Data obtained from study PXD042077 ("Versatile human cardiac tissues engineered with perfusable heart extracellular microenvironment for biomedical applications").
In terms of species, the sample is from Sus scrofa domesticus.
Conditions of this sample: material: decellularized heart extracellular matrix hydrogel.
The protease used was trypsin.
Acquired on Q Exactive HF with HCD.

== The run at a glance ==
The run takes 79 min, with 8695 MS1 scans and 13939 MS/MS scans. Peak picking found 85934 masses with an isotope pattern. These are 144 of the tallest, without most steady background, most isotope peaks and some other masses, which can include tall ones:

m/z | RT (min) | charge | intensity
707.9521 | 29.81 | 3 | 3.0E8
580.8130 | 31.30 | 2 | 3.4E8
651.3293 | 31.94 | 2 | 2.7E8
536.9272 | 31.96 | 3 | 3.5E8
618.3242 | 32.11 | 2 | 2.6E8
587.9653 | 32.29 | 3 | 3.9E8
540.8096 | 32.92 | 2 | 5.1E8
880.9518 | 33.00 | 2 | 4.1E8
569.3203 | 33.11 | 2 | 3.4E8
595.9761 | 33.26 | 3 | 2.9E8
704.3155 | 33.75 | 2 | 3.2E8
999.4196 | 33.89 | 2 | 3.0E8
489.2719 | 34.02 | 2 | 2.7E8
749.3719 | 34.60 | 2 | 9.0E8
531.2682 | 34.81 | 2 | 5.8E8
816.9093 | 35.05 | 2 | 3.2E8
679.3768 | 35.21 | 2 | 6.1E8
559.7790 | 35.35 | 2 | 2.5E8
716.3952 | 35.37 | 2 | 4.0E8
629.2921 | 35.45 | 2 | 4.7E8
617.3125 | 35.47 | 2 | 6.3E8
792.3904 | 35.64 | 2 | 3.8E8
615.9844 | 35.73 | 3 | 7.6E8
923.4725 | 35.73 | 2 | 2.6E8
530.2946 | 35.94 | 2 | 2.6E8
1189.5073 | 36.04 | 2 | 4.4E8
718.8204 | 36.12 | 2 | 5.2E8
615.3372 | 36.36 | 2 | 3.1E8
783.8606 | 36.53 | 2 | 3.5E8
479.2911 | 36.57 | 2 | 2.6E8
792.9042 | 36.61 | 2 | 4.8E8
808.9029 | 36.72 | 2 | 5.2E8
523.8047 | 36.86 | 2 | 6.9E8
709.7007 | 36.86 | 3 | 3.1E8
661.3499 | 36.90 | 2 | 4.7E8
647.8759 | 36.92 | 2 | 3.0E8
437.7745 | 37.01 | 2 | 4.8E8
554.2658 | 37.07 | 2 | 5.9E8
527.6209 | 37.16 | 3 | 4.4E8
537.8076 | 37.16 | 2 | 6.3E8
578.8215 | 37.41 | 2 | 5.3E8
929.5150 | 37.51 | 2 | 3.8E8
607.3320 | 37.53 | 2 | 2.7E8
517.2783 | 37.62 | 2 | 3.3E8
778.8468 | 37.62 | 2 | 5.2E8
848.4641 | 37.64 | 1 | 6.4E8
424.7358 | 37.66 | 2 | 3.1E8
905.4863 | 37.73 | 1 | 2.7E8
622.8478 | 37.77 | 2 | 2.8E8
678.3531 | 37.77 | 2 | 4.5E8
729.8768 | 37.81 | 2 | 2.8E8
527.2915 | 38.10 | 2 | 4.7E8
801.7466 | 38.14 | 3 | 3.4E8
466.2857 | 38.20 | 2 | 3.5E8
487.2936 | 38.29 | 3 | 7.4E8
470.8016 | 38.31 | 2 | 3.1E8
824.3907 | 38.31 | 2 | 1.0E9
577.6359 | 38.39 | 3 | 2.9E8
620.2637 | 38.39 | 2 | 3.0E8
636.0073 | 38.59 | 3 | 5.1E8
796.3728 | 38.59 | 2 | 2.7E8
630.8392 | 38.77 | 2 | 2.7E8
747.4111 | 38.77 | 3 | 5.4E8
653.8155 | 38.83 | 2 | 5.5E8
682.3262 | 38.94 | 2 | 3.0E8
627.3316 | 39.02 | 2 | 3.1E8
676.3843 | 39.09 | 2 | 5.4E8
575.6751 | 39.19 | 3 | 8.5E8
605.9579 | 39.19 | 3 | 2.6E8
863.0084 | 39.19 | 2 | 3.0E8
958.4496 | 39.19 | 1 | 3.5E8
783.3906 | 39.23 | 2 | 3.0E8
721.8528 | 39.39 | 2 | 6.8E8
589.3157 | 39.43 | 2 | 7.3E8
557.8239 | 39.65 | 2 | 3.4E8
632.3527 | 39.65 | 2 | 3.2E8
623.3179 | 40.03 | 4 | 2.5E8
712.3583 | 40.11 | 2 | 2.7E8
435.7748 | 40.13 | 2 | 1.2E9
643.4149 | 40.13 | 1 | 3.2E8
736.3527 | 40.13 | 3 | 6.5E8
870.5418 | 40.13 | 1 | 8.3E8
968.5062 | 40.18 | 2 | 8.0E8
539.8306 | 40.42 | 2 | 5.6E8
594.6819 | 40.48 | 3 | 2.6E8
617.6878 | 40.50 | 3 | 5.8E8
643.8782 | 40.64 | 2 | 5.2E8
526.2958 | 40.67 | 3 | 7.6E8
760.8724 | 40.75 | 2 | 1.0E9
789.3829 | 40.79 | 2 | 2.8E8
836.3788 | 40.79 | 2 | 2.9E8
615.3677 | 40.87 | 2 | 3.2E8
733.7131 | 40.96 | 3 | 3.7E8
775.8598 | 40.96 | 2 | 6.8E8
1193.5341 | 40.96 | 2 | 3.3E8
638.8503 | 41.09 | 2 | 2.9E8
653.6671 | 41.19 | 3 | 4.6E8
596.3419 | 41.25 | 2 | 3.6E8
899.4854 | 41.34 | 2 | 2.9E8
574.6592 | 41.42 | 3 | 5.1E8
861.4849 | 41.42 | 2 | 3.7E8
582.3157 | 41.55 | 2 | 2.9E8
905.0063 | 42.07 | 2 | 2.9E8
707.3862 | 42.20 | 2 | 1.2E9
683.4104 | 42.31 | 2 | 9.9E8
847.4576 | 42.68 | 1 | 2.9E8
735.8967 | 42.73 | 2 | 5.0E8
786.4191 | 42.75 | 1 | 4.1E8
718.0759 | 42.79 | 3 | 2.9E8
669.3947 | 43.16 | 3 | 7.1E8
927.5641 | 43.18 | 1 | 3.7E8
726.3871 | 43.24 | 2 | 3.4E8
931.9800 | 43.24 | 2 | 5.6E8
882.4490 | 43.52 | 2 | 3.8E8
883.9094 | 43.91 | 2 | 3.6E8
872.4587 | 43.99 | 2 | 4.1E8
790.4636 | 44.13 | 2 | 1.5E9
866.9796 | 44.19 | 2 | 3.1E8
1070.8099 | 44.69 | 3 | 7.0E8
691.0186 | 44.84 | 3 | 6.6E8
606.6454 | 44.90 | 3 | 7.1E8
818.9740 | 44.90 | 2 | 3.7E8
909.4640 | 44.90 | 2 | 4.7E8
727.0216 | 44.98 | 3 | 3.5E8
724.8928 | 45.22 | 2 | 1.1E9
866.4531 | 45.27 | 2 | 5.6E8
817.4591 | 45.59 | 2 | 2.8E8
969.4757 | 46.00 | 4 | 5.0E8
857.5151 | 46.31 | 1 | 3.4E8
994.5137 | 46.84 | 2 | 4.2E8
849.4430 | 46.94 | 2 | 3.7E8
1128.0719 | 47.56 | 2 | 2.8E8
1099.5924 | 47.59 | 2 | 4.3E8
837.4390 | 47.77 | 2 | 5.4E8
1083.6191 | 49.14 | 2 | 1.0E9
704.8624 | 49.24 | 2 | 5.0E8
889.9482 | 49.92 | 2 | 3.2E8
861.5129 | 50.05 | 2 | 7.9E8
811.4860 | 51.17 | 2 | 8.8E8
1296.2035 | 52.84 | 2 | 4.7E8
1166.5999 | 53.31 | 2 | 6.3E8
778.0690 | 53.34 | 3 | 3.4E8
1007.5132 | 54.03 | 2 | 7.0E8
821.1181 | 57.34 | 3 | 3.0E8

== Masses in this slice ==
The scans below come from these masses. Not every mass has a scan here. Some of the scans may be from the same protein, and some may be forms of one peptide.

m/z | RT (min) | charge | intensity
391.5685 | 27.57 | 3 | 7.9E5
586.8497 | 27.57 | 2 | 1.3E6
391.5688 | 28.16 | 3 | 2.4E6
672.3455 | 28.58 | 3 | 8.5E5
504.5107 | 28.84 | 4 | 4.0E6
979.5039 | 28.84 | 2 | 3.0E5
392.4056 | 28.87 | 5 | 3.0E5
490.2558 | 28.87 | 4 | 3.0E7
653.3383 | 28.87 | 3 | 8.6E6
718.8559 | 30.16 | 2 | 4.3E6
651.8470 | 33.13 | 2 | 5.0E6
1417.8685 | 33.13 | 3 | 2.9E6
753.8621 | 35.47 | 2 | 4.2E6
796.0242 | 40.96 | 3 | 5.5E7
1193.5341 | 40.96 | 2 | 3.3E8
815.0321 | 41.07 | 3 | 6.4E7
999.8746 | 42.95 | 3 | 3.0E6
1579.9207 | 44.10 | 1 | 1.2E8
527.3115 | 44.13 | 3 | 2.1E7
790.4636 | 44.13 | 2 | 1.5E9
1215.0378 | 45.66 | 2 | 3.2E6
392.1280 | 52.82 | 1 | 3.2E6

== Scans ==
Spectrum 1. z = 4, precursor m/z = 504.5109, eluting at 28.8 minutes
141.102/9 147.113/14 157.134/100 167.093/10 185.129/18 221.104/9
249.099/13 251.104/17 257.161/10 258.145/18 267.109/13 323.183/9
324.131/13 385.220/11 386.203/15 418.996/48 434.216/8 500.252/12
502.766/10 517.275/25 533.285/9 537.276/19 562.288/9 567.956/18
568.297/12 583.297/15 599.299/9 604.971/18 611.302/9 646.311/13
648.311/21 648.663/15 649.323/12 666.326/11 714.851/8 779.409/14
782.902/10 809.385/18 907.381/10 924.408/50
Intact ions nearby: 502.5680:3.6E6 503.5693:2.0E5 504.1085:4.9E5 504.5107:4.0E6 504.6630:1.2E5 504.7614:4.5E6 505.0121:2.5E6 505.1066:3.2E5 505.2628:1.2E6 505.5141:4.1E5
Matched peaks:
147.113  y1
157.134  a2
185.129  b2
257.161  y2-H2O
258.145  y2-NH3
323.183  int. H(cam)K
324.131  int. EH(cam)
385.220  y3-H2O
386.203  y3-NH3
500.252  b12^3
517.275  y4
537.276  int. H(cam)KVD
567.956  y13^3
583.297  y9^2
646.311  y5
648.663  y15^3
809.385  y6
907.381  y7-NH3
924.408  y7
Candidate peptides: {"ALEH(cam)KVDLKDYENQQK": 0.20, "ALEHK(cam)VDLKDYENQQK": 0.20, "(cam)-ALEHKVDLKDYENQQK": 0.15, "ALEHKVD(cam)LKDYENQQK": 0.10, "something else": 0.35}
Too few site-determining ions to place the modification firmly.
Source protein: Fibrinogen alpha chain (A0A8D1JIP8), if the peptide is right

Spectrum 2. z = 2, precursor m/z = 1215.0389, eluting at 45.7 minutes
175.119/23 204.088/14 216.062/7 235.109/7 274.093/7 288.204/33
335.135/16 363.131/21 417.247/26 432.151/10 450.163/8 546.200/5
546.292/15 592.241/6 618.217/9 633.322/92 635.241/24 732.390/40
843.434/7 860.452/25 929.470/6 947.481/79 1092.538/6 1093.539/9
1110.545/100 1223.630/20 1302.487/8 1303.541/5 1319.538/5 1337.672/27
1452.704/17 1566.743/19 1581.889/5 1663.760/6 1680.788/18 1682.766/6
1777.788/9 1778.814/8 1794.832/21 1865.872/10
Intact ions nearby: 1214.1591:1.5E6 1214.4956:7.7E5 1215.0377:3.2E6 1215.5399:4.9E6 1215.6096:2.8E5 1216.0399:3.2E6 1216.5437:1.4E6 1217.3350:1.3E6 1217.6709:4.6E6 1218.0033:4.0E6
Matched peaks:
175.119  y1
216.062  b2
235.109  int. FS
288.204  y2
335.135  a3
363.131  b3
417.247  y3
432.151  b4-H2O
450.163  b4
546.200  b5-H2O
546.292  y4
618.217  b6-NH3
633.322  y5
635.241  b6
732.390  y6
860.452  y7
929.470  y8-H2O
947.481  y8
1092.538  y9-H2O
1110.545  y9
1223.630  y10
1319.538  b12
1337.672  y11
1452.704  y12
1566.743  y13
1663.760  y14-NH3
1680.788  y14
1777.788  y15-NH3
1794.832  y15
1865.872  y16
Candidate peptides: {"(carb)-GDFSNANNNDNIYSQVSEELR": 0.75, "something else": 0.25}
Source protein: Fibrinogen alpha chain (A0A8D1JIP8), if the peptide is right

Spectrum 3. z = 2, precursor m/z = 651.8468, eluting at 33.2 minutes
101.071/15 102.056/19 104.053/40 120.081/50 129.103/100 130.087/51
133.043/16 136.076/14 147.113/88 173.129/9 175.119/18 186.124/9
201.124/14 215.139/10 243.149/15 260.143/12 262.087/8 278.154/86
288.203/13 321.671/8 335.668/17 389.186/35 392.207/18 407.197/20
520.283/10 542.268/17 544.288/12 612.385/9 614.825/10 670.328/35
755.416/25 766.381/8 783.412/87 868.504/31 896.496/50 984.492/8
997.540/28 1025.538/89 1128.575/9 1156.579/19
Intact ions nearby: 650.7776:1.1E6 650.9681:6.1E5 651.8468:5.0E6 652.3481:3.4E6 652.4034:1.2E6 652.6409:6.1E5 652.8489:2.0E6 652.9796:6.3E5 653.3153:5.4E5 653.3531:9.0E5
Matched peaks:
101.071  immonium Q
102.056  immonium E
104.053  immonium M
129.103  y1-H2O
130.087  y1-NH3
147.113  y1
243.149  a2
260.143  y2-H2O
278.154  y2
335.668  b5^2
389.186  y3-H2O
392.207  b6^2
407.197  y3
520.283  y4
542.268  b4
670.328  b5
755.416  a6
766.381  b6-NH3
783.412  b6
868.504  a7
896.496  b7
997.540  a8
1025.538  b8
1156.579  b9
Candidate peptides: {"(cam)-NVRDQLIEMK": 0.65, "something else": 0.35}
Source protein: Fibrinogen alpha chain (A0A8D1JIP8), if the peptide is right

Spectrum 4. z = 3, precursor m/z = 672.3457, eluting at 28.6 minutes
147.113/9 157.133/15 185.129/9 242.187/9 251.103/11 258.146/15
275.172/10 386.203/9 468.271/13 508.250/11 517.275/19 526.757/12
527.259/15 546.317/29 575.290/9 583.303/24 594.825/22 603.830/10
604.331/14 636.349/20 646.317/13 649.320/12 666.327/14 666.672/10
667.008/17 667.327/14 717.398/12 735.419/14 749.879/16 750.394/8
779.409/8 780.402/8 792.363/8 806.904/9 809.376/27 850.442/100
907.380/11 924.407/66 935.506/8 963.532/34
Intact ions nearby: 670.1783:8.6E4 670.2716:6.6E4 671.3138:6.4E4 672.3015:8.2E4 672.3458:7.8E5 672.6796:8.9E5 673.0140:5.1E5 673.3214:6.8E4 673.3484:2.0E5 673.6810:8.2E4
Matched peaks:
147.113  y1
242.187  int. LK
258.146  y2-NH3
275.172  y2
386.203  y3-NH3
508.250  b4
517.275  y4
526.757  y8^2
527.259  y8^2 isotope
546.317  b9^2
583.303  y9^2
594.825  b10-H2O^2
603.830  b10^2
604.331  b10^2 isotope
636.349  b5
646.317  y5
666.672  precursor-NH3^3
667.008  precursor-NH3^3 isotope
717.398  b6-H2O
735.419  b6
749.879  b12^2
792.363  y6-NH3
806.904  b13^2
809.376  y6
850.442  b7
907.380  y7-NH3
924.407  y7
963.532  b8
Candidate peptides: {"(cam)-ALEHKVDLKDYENQQK": 0.50, "ALEH(cam)KVDLKDYENQQK": 0.20, "something else": 0.30}
Too few site-determining ions to place the modification firmly.
Source protein: Fibrinogen alpha chain (A0A8D1JIP8), if the peptide is right

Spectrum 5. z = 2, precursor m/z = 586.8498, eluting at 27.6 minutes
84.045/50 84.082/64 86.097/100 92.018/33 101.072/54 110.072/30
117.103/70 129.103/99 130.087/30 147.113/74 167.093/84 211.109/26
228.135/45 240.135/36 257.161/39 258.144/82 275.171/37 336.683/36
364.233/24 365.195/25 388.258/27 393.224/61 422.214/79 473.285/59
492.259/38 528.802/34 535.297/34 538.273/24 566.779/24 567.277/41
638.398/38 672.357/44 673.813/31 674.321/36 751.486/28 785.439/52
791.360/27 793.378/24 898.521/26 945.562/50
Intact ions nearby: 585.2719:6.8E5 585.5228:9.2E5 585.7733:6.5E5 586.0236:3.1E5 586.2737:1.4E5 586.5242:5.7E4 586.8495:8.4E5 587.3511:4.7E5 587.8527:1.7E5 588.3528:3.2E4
Matched peaks:
84.045  immonium Q-NH3
84.082  immonium K-NH3
86.097  immonium L/I
101.072  immonium Q
110.072  immonium H
129.103  y1-H2O
130.087  y1-NH3
147.113  y1
211.109  b2-NH3
228.135  b2
257.161  y2-H2O
258.144  y2-NH3
275.171  y2
336.683  b5^2
364.233  int. IHL
388.258  y3
393.224  b6^2
422.214  b3
473.285  y7^2
528.802  y8-NH3^2
535.297  b4
638.398  y5
672.357  b5
751.486  y6
785.439  b6
898.521  b7
945.562  y7
Candidate peptides: {"VQH(cam)IHLLQK": 0.90}
Source protein: Fibrinogen alpha chain (A0A8D1JIP8)

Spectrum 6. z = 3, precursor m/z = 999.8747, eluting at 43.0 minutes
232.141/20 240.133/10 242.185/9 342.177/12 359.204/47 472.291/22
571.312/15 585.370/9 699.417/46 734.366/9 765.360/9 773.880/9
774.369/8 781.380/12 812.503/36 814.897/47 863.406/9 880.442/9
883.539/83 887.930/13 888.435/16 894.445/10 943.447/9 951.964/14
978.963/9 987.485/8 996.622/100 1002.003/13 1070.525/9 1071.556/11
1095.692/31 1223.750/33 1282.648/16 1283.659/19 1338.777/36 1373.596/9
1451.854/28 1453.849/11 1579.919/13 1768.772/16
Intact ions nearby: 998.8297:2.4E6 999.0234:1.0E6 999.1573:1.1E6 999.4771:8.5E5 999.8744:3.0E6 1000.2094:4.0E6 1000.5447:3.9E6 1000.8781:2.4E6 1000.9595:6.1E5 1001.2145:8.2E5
Matched peaks:
242.185  int. LK
342.177  y3-NH3
359.204  y3
472.291  y4
571.312  b5
585.370  y5
699.417  y6
734.366  b6
765.360  b12-NH3^2
773.880  b12^2
812.503  y7
863.406  b7
883.539  y8
887.930  b14^2
888.435  b14^2 isotope
943.447  b15-NH3^2
951.964  b15^2
996.622  y9
1095.692  y10
1223.750  y11
1338.777  y12
1451.854  y13
1579.919  y14
Candidate peptides: {"VDLKDYENQQK(cam)QLDQVIAINLLPSR": 0.50, "VDLKDYE(cam)NQQKQLDQVIAINLLPSR": 0.10, "(cam)-VDLKDYENQQKQLDQVIAINLLPSR": 0.05, "something else": 0.35}
Too few site-determining ions to place the modification firmly.
Source protein: Fibrinogen alpha chain (A0A8D1JIP8), if the peptide is right

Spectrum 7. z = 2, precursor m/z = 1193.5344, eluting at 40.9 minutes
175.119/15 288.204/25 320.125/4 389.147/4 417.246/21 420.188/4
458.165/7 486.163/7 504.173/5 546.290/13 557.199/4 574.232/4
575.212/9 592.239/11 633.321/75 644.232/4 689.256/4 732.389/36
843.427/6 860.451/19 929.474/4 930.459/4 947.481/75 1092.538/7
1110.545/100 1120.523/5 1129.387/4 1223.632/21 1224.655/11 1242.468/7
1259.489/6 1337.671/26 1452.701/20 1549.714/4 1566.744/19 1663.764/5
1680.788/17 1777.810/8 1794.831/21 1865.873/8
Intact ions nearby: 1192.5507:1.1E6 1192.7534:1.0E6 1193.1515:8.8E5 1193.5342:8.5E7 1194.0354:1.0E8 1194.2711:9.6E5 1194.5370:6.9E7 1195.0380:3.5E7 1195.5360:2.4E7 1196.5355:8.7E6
Matched peaks:
175.119  y1
288.204  y2
320.125  b3
389.147  b4-H2O
417.246  y3
420.188  int. FSNA
458.165  int. NNND
504.173  b5-NH3
546.290  y4
574.232  b6-H2O
575.212  b6-NH3
592.239  b6
633.321  y5
689.256  b7-NH3
732.389  y6
843.427  y7-NH3
860.451  y7
929.474  y8-H2O
930.459  y8-NH3
947.481  y8
1092.538  y9-H2O
1110.545  y9
1223.632  y10
1259.489  b12-NH3
1337.671  y11
1452.701  y12
1549.714  y13-NH3
1566.744  y13
1663.764  y14-NH3
1680.788  y14
1777.810  y15-NH3
1794.831  y15
1865.873  y16
Candidate peptides: {"GDFSNANNNDNIYSQVSEELR": 0.99}
Source protein: Fibrinogen alpha chain (A0A8D1JIP8)

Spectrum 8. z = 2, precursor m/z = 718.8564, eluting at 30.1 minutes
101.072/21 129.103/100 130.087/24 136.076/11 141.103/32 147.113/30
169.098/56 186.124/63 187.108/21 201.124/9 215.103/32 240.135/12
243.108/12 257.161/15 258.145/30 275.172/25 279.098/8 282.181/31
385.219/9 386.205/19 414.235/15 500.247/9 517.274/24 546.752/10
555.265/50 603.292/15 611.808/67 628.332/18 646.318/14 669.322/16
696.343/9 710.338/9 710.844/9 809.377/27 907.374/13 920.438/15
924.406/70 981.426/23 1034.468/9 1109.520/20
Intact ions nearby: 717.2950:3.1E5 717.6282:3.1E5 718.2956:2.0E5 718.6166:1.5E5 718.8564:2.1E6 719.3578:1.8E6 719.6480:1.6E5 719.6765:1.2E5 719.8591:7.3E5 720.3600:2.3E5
Matched peaks:
101.072  immonium Q
129.103  y1-H2O
130.087  y1-NH3
136.076  immonium Y
147.113  y1
187.108  a2
215.103  b2
243.108  int. NQ
257.161  y2-H2O
258.145  y2-NH3
275.172  y2
385.219  y3-H2O
386.205  y3-NH3
414.235  int. LKD(cam)
500.247  y4-NH3
517.274  y4
546.752  y8-NH3^2
555.265  y8^2
603.292  y9-NH3^2
611.808  y9^2
628.332  b5
646.318  y5
669.322  y10^2
710.338  precursor-NH3^2
710.844  precursor-NH3^2 isotope
809.377  y6
920.438  b7
981.426  y7
1109.520  y8
Candidate peptides: {"VDLKD(cam)YENQQK": 0.50, "VDLK(cam)DYENQQK": 0.25, "something else": 0.25}
Too few site-determining ions to place the modification firmly.
Source protein: Fibrinogen alpha chain (A0A8D1JIP8), if the peptide is right

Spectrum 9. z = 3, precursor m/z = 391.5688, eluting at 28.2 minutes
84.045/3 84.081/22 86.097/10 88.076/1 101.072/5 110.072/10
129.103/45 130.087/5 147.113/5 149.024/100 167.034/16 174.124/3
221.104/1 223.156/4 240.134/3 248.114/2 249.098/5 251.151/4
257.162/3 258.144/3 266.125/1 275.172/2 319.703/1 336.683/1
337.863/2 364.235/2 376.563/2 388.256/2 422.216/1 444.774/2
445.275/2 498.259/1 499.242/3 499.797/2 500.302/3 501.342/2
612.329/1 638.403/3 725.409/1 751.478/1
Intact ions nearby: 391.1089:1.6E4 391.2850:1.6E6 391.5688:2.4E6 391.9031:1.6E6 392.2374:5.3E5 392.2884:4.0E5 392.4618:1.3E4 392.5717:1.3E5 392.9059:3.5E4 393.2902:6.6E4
The same neutral mass as scan 5, in a different charge state. A modification may sit on another residue here, which would move the fragments between the two sites. The peaks in common include that scan's b3, b5^2, y1, y2, y3, y5 and y6.
Matched peaks:
84.045  immonium Q-NH3
84.081  immonium K-NH3
86.097  immonium L/I
101.072  immonium Q
110.072  immonium H
129.103  a1
130.087  y1-NH3
147.113  y1
257.162  a2
258.144  y2-NH3
275.172  y2
319.703  y5^2
336.683  b5^2
364.235  int. IHL
388.256  y3
422.216  b3
444.774  y7^2
445.275  y7^2 isotope
501.342  y4
638.403  y5
751.478  y6
Candidate peptides: {"(cam)-VQHIHLLQK": 0.70, "something else": 0.30}
Source protein: Fibrinogen alpha chain (A0A8D1JIP8), if the peptide is right

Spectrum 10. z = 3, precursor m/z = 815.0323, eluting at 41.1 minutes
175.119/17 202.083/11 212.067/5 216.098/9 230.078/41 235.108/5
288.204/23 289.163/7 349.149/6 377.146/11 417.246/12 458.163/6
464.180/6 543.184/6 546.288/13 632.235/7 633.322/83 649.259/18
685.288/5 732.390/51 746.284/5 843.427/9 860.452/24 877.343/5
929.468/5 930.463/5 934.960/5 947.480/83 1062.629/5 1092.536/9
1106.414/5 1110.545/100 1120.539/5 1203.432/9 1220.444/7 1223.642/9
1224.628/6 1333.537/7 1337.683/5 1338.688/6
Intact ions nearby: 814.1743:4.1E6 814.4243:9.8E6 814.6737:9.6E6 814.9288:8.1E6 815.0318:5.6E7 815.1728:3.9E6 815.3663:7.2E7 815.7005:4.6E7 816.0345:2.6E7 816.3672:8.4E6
Against scan 7, this peptide measures about 57.02 Da heavier. Recurring here: scan 7's y3, y4, y5, y6, y7, y8, y9 and y11. Moved by the same mass: that scan's b3 to 377.146, b6 to 649.259.
Matched peaks:
175.119  y1
202.083  a2
212.067  b2-H2O
216.098  int. SQ
230.078  b2
235.108  int. FS
288.204  y2
349.149  a3
377.146  b3
417.246  y3
458.163  int. NNND
464.180  b4
546.288  y4
632.235  b6-NH3
633.322  y5
649.259  b6
732.390  y6
843.427  y7-NH3
860.452  y7
877.343  b8
929.468  y8-H2O
930.463  y8-NH3
947.480  y8
1092.536  y9-H2O
1106.414  b10
1110.545  y9
1203.432  b11-NH3
1333.537  b12
1337.683  y11
1338.688  y11 isotope
Candidate peptides: {"(cam)-GDFSNANNNDNIYSQVSEELR": 0.70, "something else": 0.30}
Source protein: Fibrinogen alpha chain (A0A8D1JIP8), if the peptide is right

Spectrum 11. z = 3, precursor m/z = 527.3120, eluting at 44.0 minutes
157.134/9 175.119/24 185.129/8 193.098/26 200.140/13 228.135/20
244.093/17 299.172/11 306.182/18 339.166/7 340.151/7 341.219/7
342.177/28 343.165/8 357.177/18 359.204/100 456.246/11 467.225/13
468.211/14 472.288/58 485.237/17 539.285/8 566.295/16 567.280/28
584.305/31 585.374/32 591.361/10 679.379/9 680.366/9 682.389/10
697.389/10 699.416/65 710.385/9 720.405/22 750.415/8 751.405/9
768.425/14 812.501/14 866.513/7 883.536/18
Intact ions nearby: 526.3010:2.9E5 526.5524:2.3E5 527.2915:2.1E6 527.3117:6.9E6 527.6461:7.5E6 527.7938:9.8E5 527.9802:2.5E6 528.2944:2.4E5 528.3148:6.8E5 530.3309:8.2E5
Matched peaks:
157.134  int. IA-CO
175.119  y1
185.129  int. IA
228.135  y4-NH3^2
244.093  int. DQ
299.172  int. AIN
339.166  b3-H2O
340.151  b3-NH3
341.219  int. QVI
342.177  y3-NH3
343.165  int. DQV
357.177  b3
359.204  y3
456.246  int. LDQV
467.225  b4-H2O
468.211  b4-NH3
472.288  y4
485.237  b4
566.295  b5-H2O
567.280  b5-NH3
584.305  b5
585.374  y5
679.379  b6-H2O
680.366  b6-NH3
682.389  y6-NH3
697.389  b6
699.416  y6
750.415  b7-H2O
751.405  b7-NH3
768.425  b7
812.501  y7
866.513  y8-NH3
883.536  y8
Candidate peptides: {"QLDQVIAINLLPSR": 0.99}
Source protein: Fibrinogen alpha chain (A0A8D1JIP8)

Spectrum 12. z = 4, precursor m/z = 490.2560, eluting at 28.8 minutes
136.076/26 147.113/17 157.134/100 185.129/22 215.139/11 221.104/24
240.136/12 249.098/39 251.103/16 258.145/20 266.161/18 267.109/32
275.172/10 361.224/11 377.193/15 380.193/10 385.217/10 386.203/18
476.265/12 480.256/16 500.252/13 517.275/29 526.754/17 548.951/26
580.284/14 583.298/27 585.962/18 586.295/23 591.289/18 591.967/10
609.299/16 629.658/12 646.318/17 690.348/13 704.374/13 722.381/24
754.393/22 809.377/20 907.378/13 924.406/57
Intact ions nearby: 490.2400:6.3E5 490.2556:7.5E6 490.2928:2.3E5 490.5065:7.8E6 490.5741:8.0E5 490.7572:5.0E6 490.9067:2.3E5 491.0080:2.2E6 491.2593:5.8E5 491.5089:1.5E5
Matched peaks:
136.076  immonium Y
147.113  y1
157.134  a2
185.129  b2
249.098  int. EH-H2O
258.145  y2-NH3
266.161  int. HK
267.109  int. EH
275.172  y2
380.193  int. LEH
385.217  y3-H2O
386.203  y3-NH3
480.256  int. HKVD
500.252  y4-NH3
517.275  y4
526.754  y8^2
548.951  y13^3
583.298  y9^2
591.967  y14^3
629.658  y15^3
646.318  y5
690.348  y11^2
754.393  y12^2
809.377  y6
907.378  y7-NH3
924.406  y7
Candidate peptides: {"ALEHKVDLKDYENQQK": 0.99}
Source protein: Fibrinogen alpha chain (A0A8D1JIP8)

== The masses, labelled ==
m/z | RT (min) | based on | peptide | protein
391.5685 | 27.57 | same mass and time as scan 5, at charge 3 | VQH(cam)IHLLQK | Fibrinogen alpha chain (A0A8D1JIP8)
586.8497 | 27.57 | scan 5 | VQH(cam)IHLLQK | Fibrinogen alpha chain (A0A8D1JIP8)
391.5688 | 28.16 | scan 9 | (cam)-VQHIHLLQK (uncertain) | Fibrinogen alpha chain (A0A8D1JIP8), if the peptide is right
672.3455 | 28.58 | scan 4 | (cam)-ALEHKVDLKDYENQQK (uncertain) | Fibrinogen alpha chain (A0A8D1JIP8), if the peptide is right
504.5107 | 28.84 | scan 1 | ALEH(cam)KVDLKDYENQQK (only a guess) | Fibrinogen alpha chain (A0A8D1JIP8), if the peptide is right
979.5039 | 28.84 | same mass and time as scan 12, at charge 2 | ALEHKVDLKDYENQQK | Fibrinogen alpha chain (A0A8D1JIP8)
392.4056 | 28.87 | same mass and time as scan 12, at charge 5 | ALEHKVDLKDYENQQK | Fibrinogen alpha chain (A0A8D1JIP8)
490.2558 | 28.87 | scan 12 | ALEHKVDLKDYENQQK | Fibrinogen alpha chain (A0A8D1JIP8)
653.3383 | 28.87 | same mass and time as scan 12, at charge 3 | ALEHKVDLKDYENQQK | Fibrinogen alpha chain (A0A8D1JIP8)
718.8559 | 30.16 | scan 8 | VDLKD(cam)YENQQK (uncertain) | Fibrinogen alpha chain (A0A8D1JIP8), if the peptide is right
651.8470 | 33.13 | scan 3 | (cam)-NVRDQLIEMK (uncertain) | Fibrinogen alpha chain (A0A8D1JIP8), if the peptide is right
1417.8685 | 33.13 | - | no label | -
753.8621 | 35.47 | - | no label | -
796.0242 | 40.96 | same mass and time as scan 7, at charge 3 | GDFSNANNNDNIYSQVSEELR | Fibrinogen alpha chain (A0A8D1JIP8)
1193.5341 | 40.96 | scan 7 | GDFSNANNNDNIYSQVSEELR | Fibrinogen alpha chain (A0A8D1JIP8)
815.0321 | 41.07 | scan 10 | (cam)-GDFSNANNNDNIYSQVSEELR (uncertain) | Fibrinogen alpha chain (A0A8D1JIP8), if the peptide is right
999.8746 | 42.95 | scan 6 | VDLKDYENQQK(cam)QLDQVIAINLLPSR (uncertain) | Fibrinogen alpha chain (A0A8D1JIP8), if the peptide is right
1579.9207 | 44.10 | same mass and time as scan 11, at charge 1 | QLDQVIAINLLPSR | Fibrinogen alpha chain (A0A8D1JIP8)
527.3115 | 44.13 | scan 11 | QLDQVIAINLLPSR | Fibrinogen alpha chain (A0A8D1JIP8)
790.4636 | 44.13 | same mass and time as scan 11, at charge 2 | QLDQVIAINLLPSR | Fibrinogen alpha chain (A0A8D1JIP8)
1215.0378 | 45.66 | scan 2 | (carb)-GDFSNANNNDNIYSQVSEELR (uncertain) | Fibrinogen alpha chain (A0A8D1JIP8), if the peptide is right
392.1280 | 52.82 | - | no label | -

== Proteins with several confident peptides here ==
- Scans 5, 7, 11 and 12: 4 peptides of Fibrinogen alpha chain (A0A8D1JIP8). These scans cover residues 116-136, 150-158 and 188-217 of its 923 residues. Scans 1, 2, 3, 4, 6, 8, 9 and 10 may belong here too.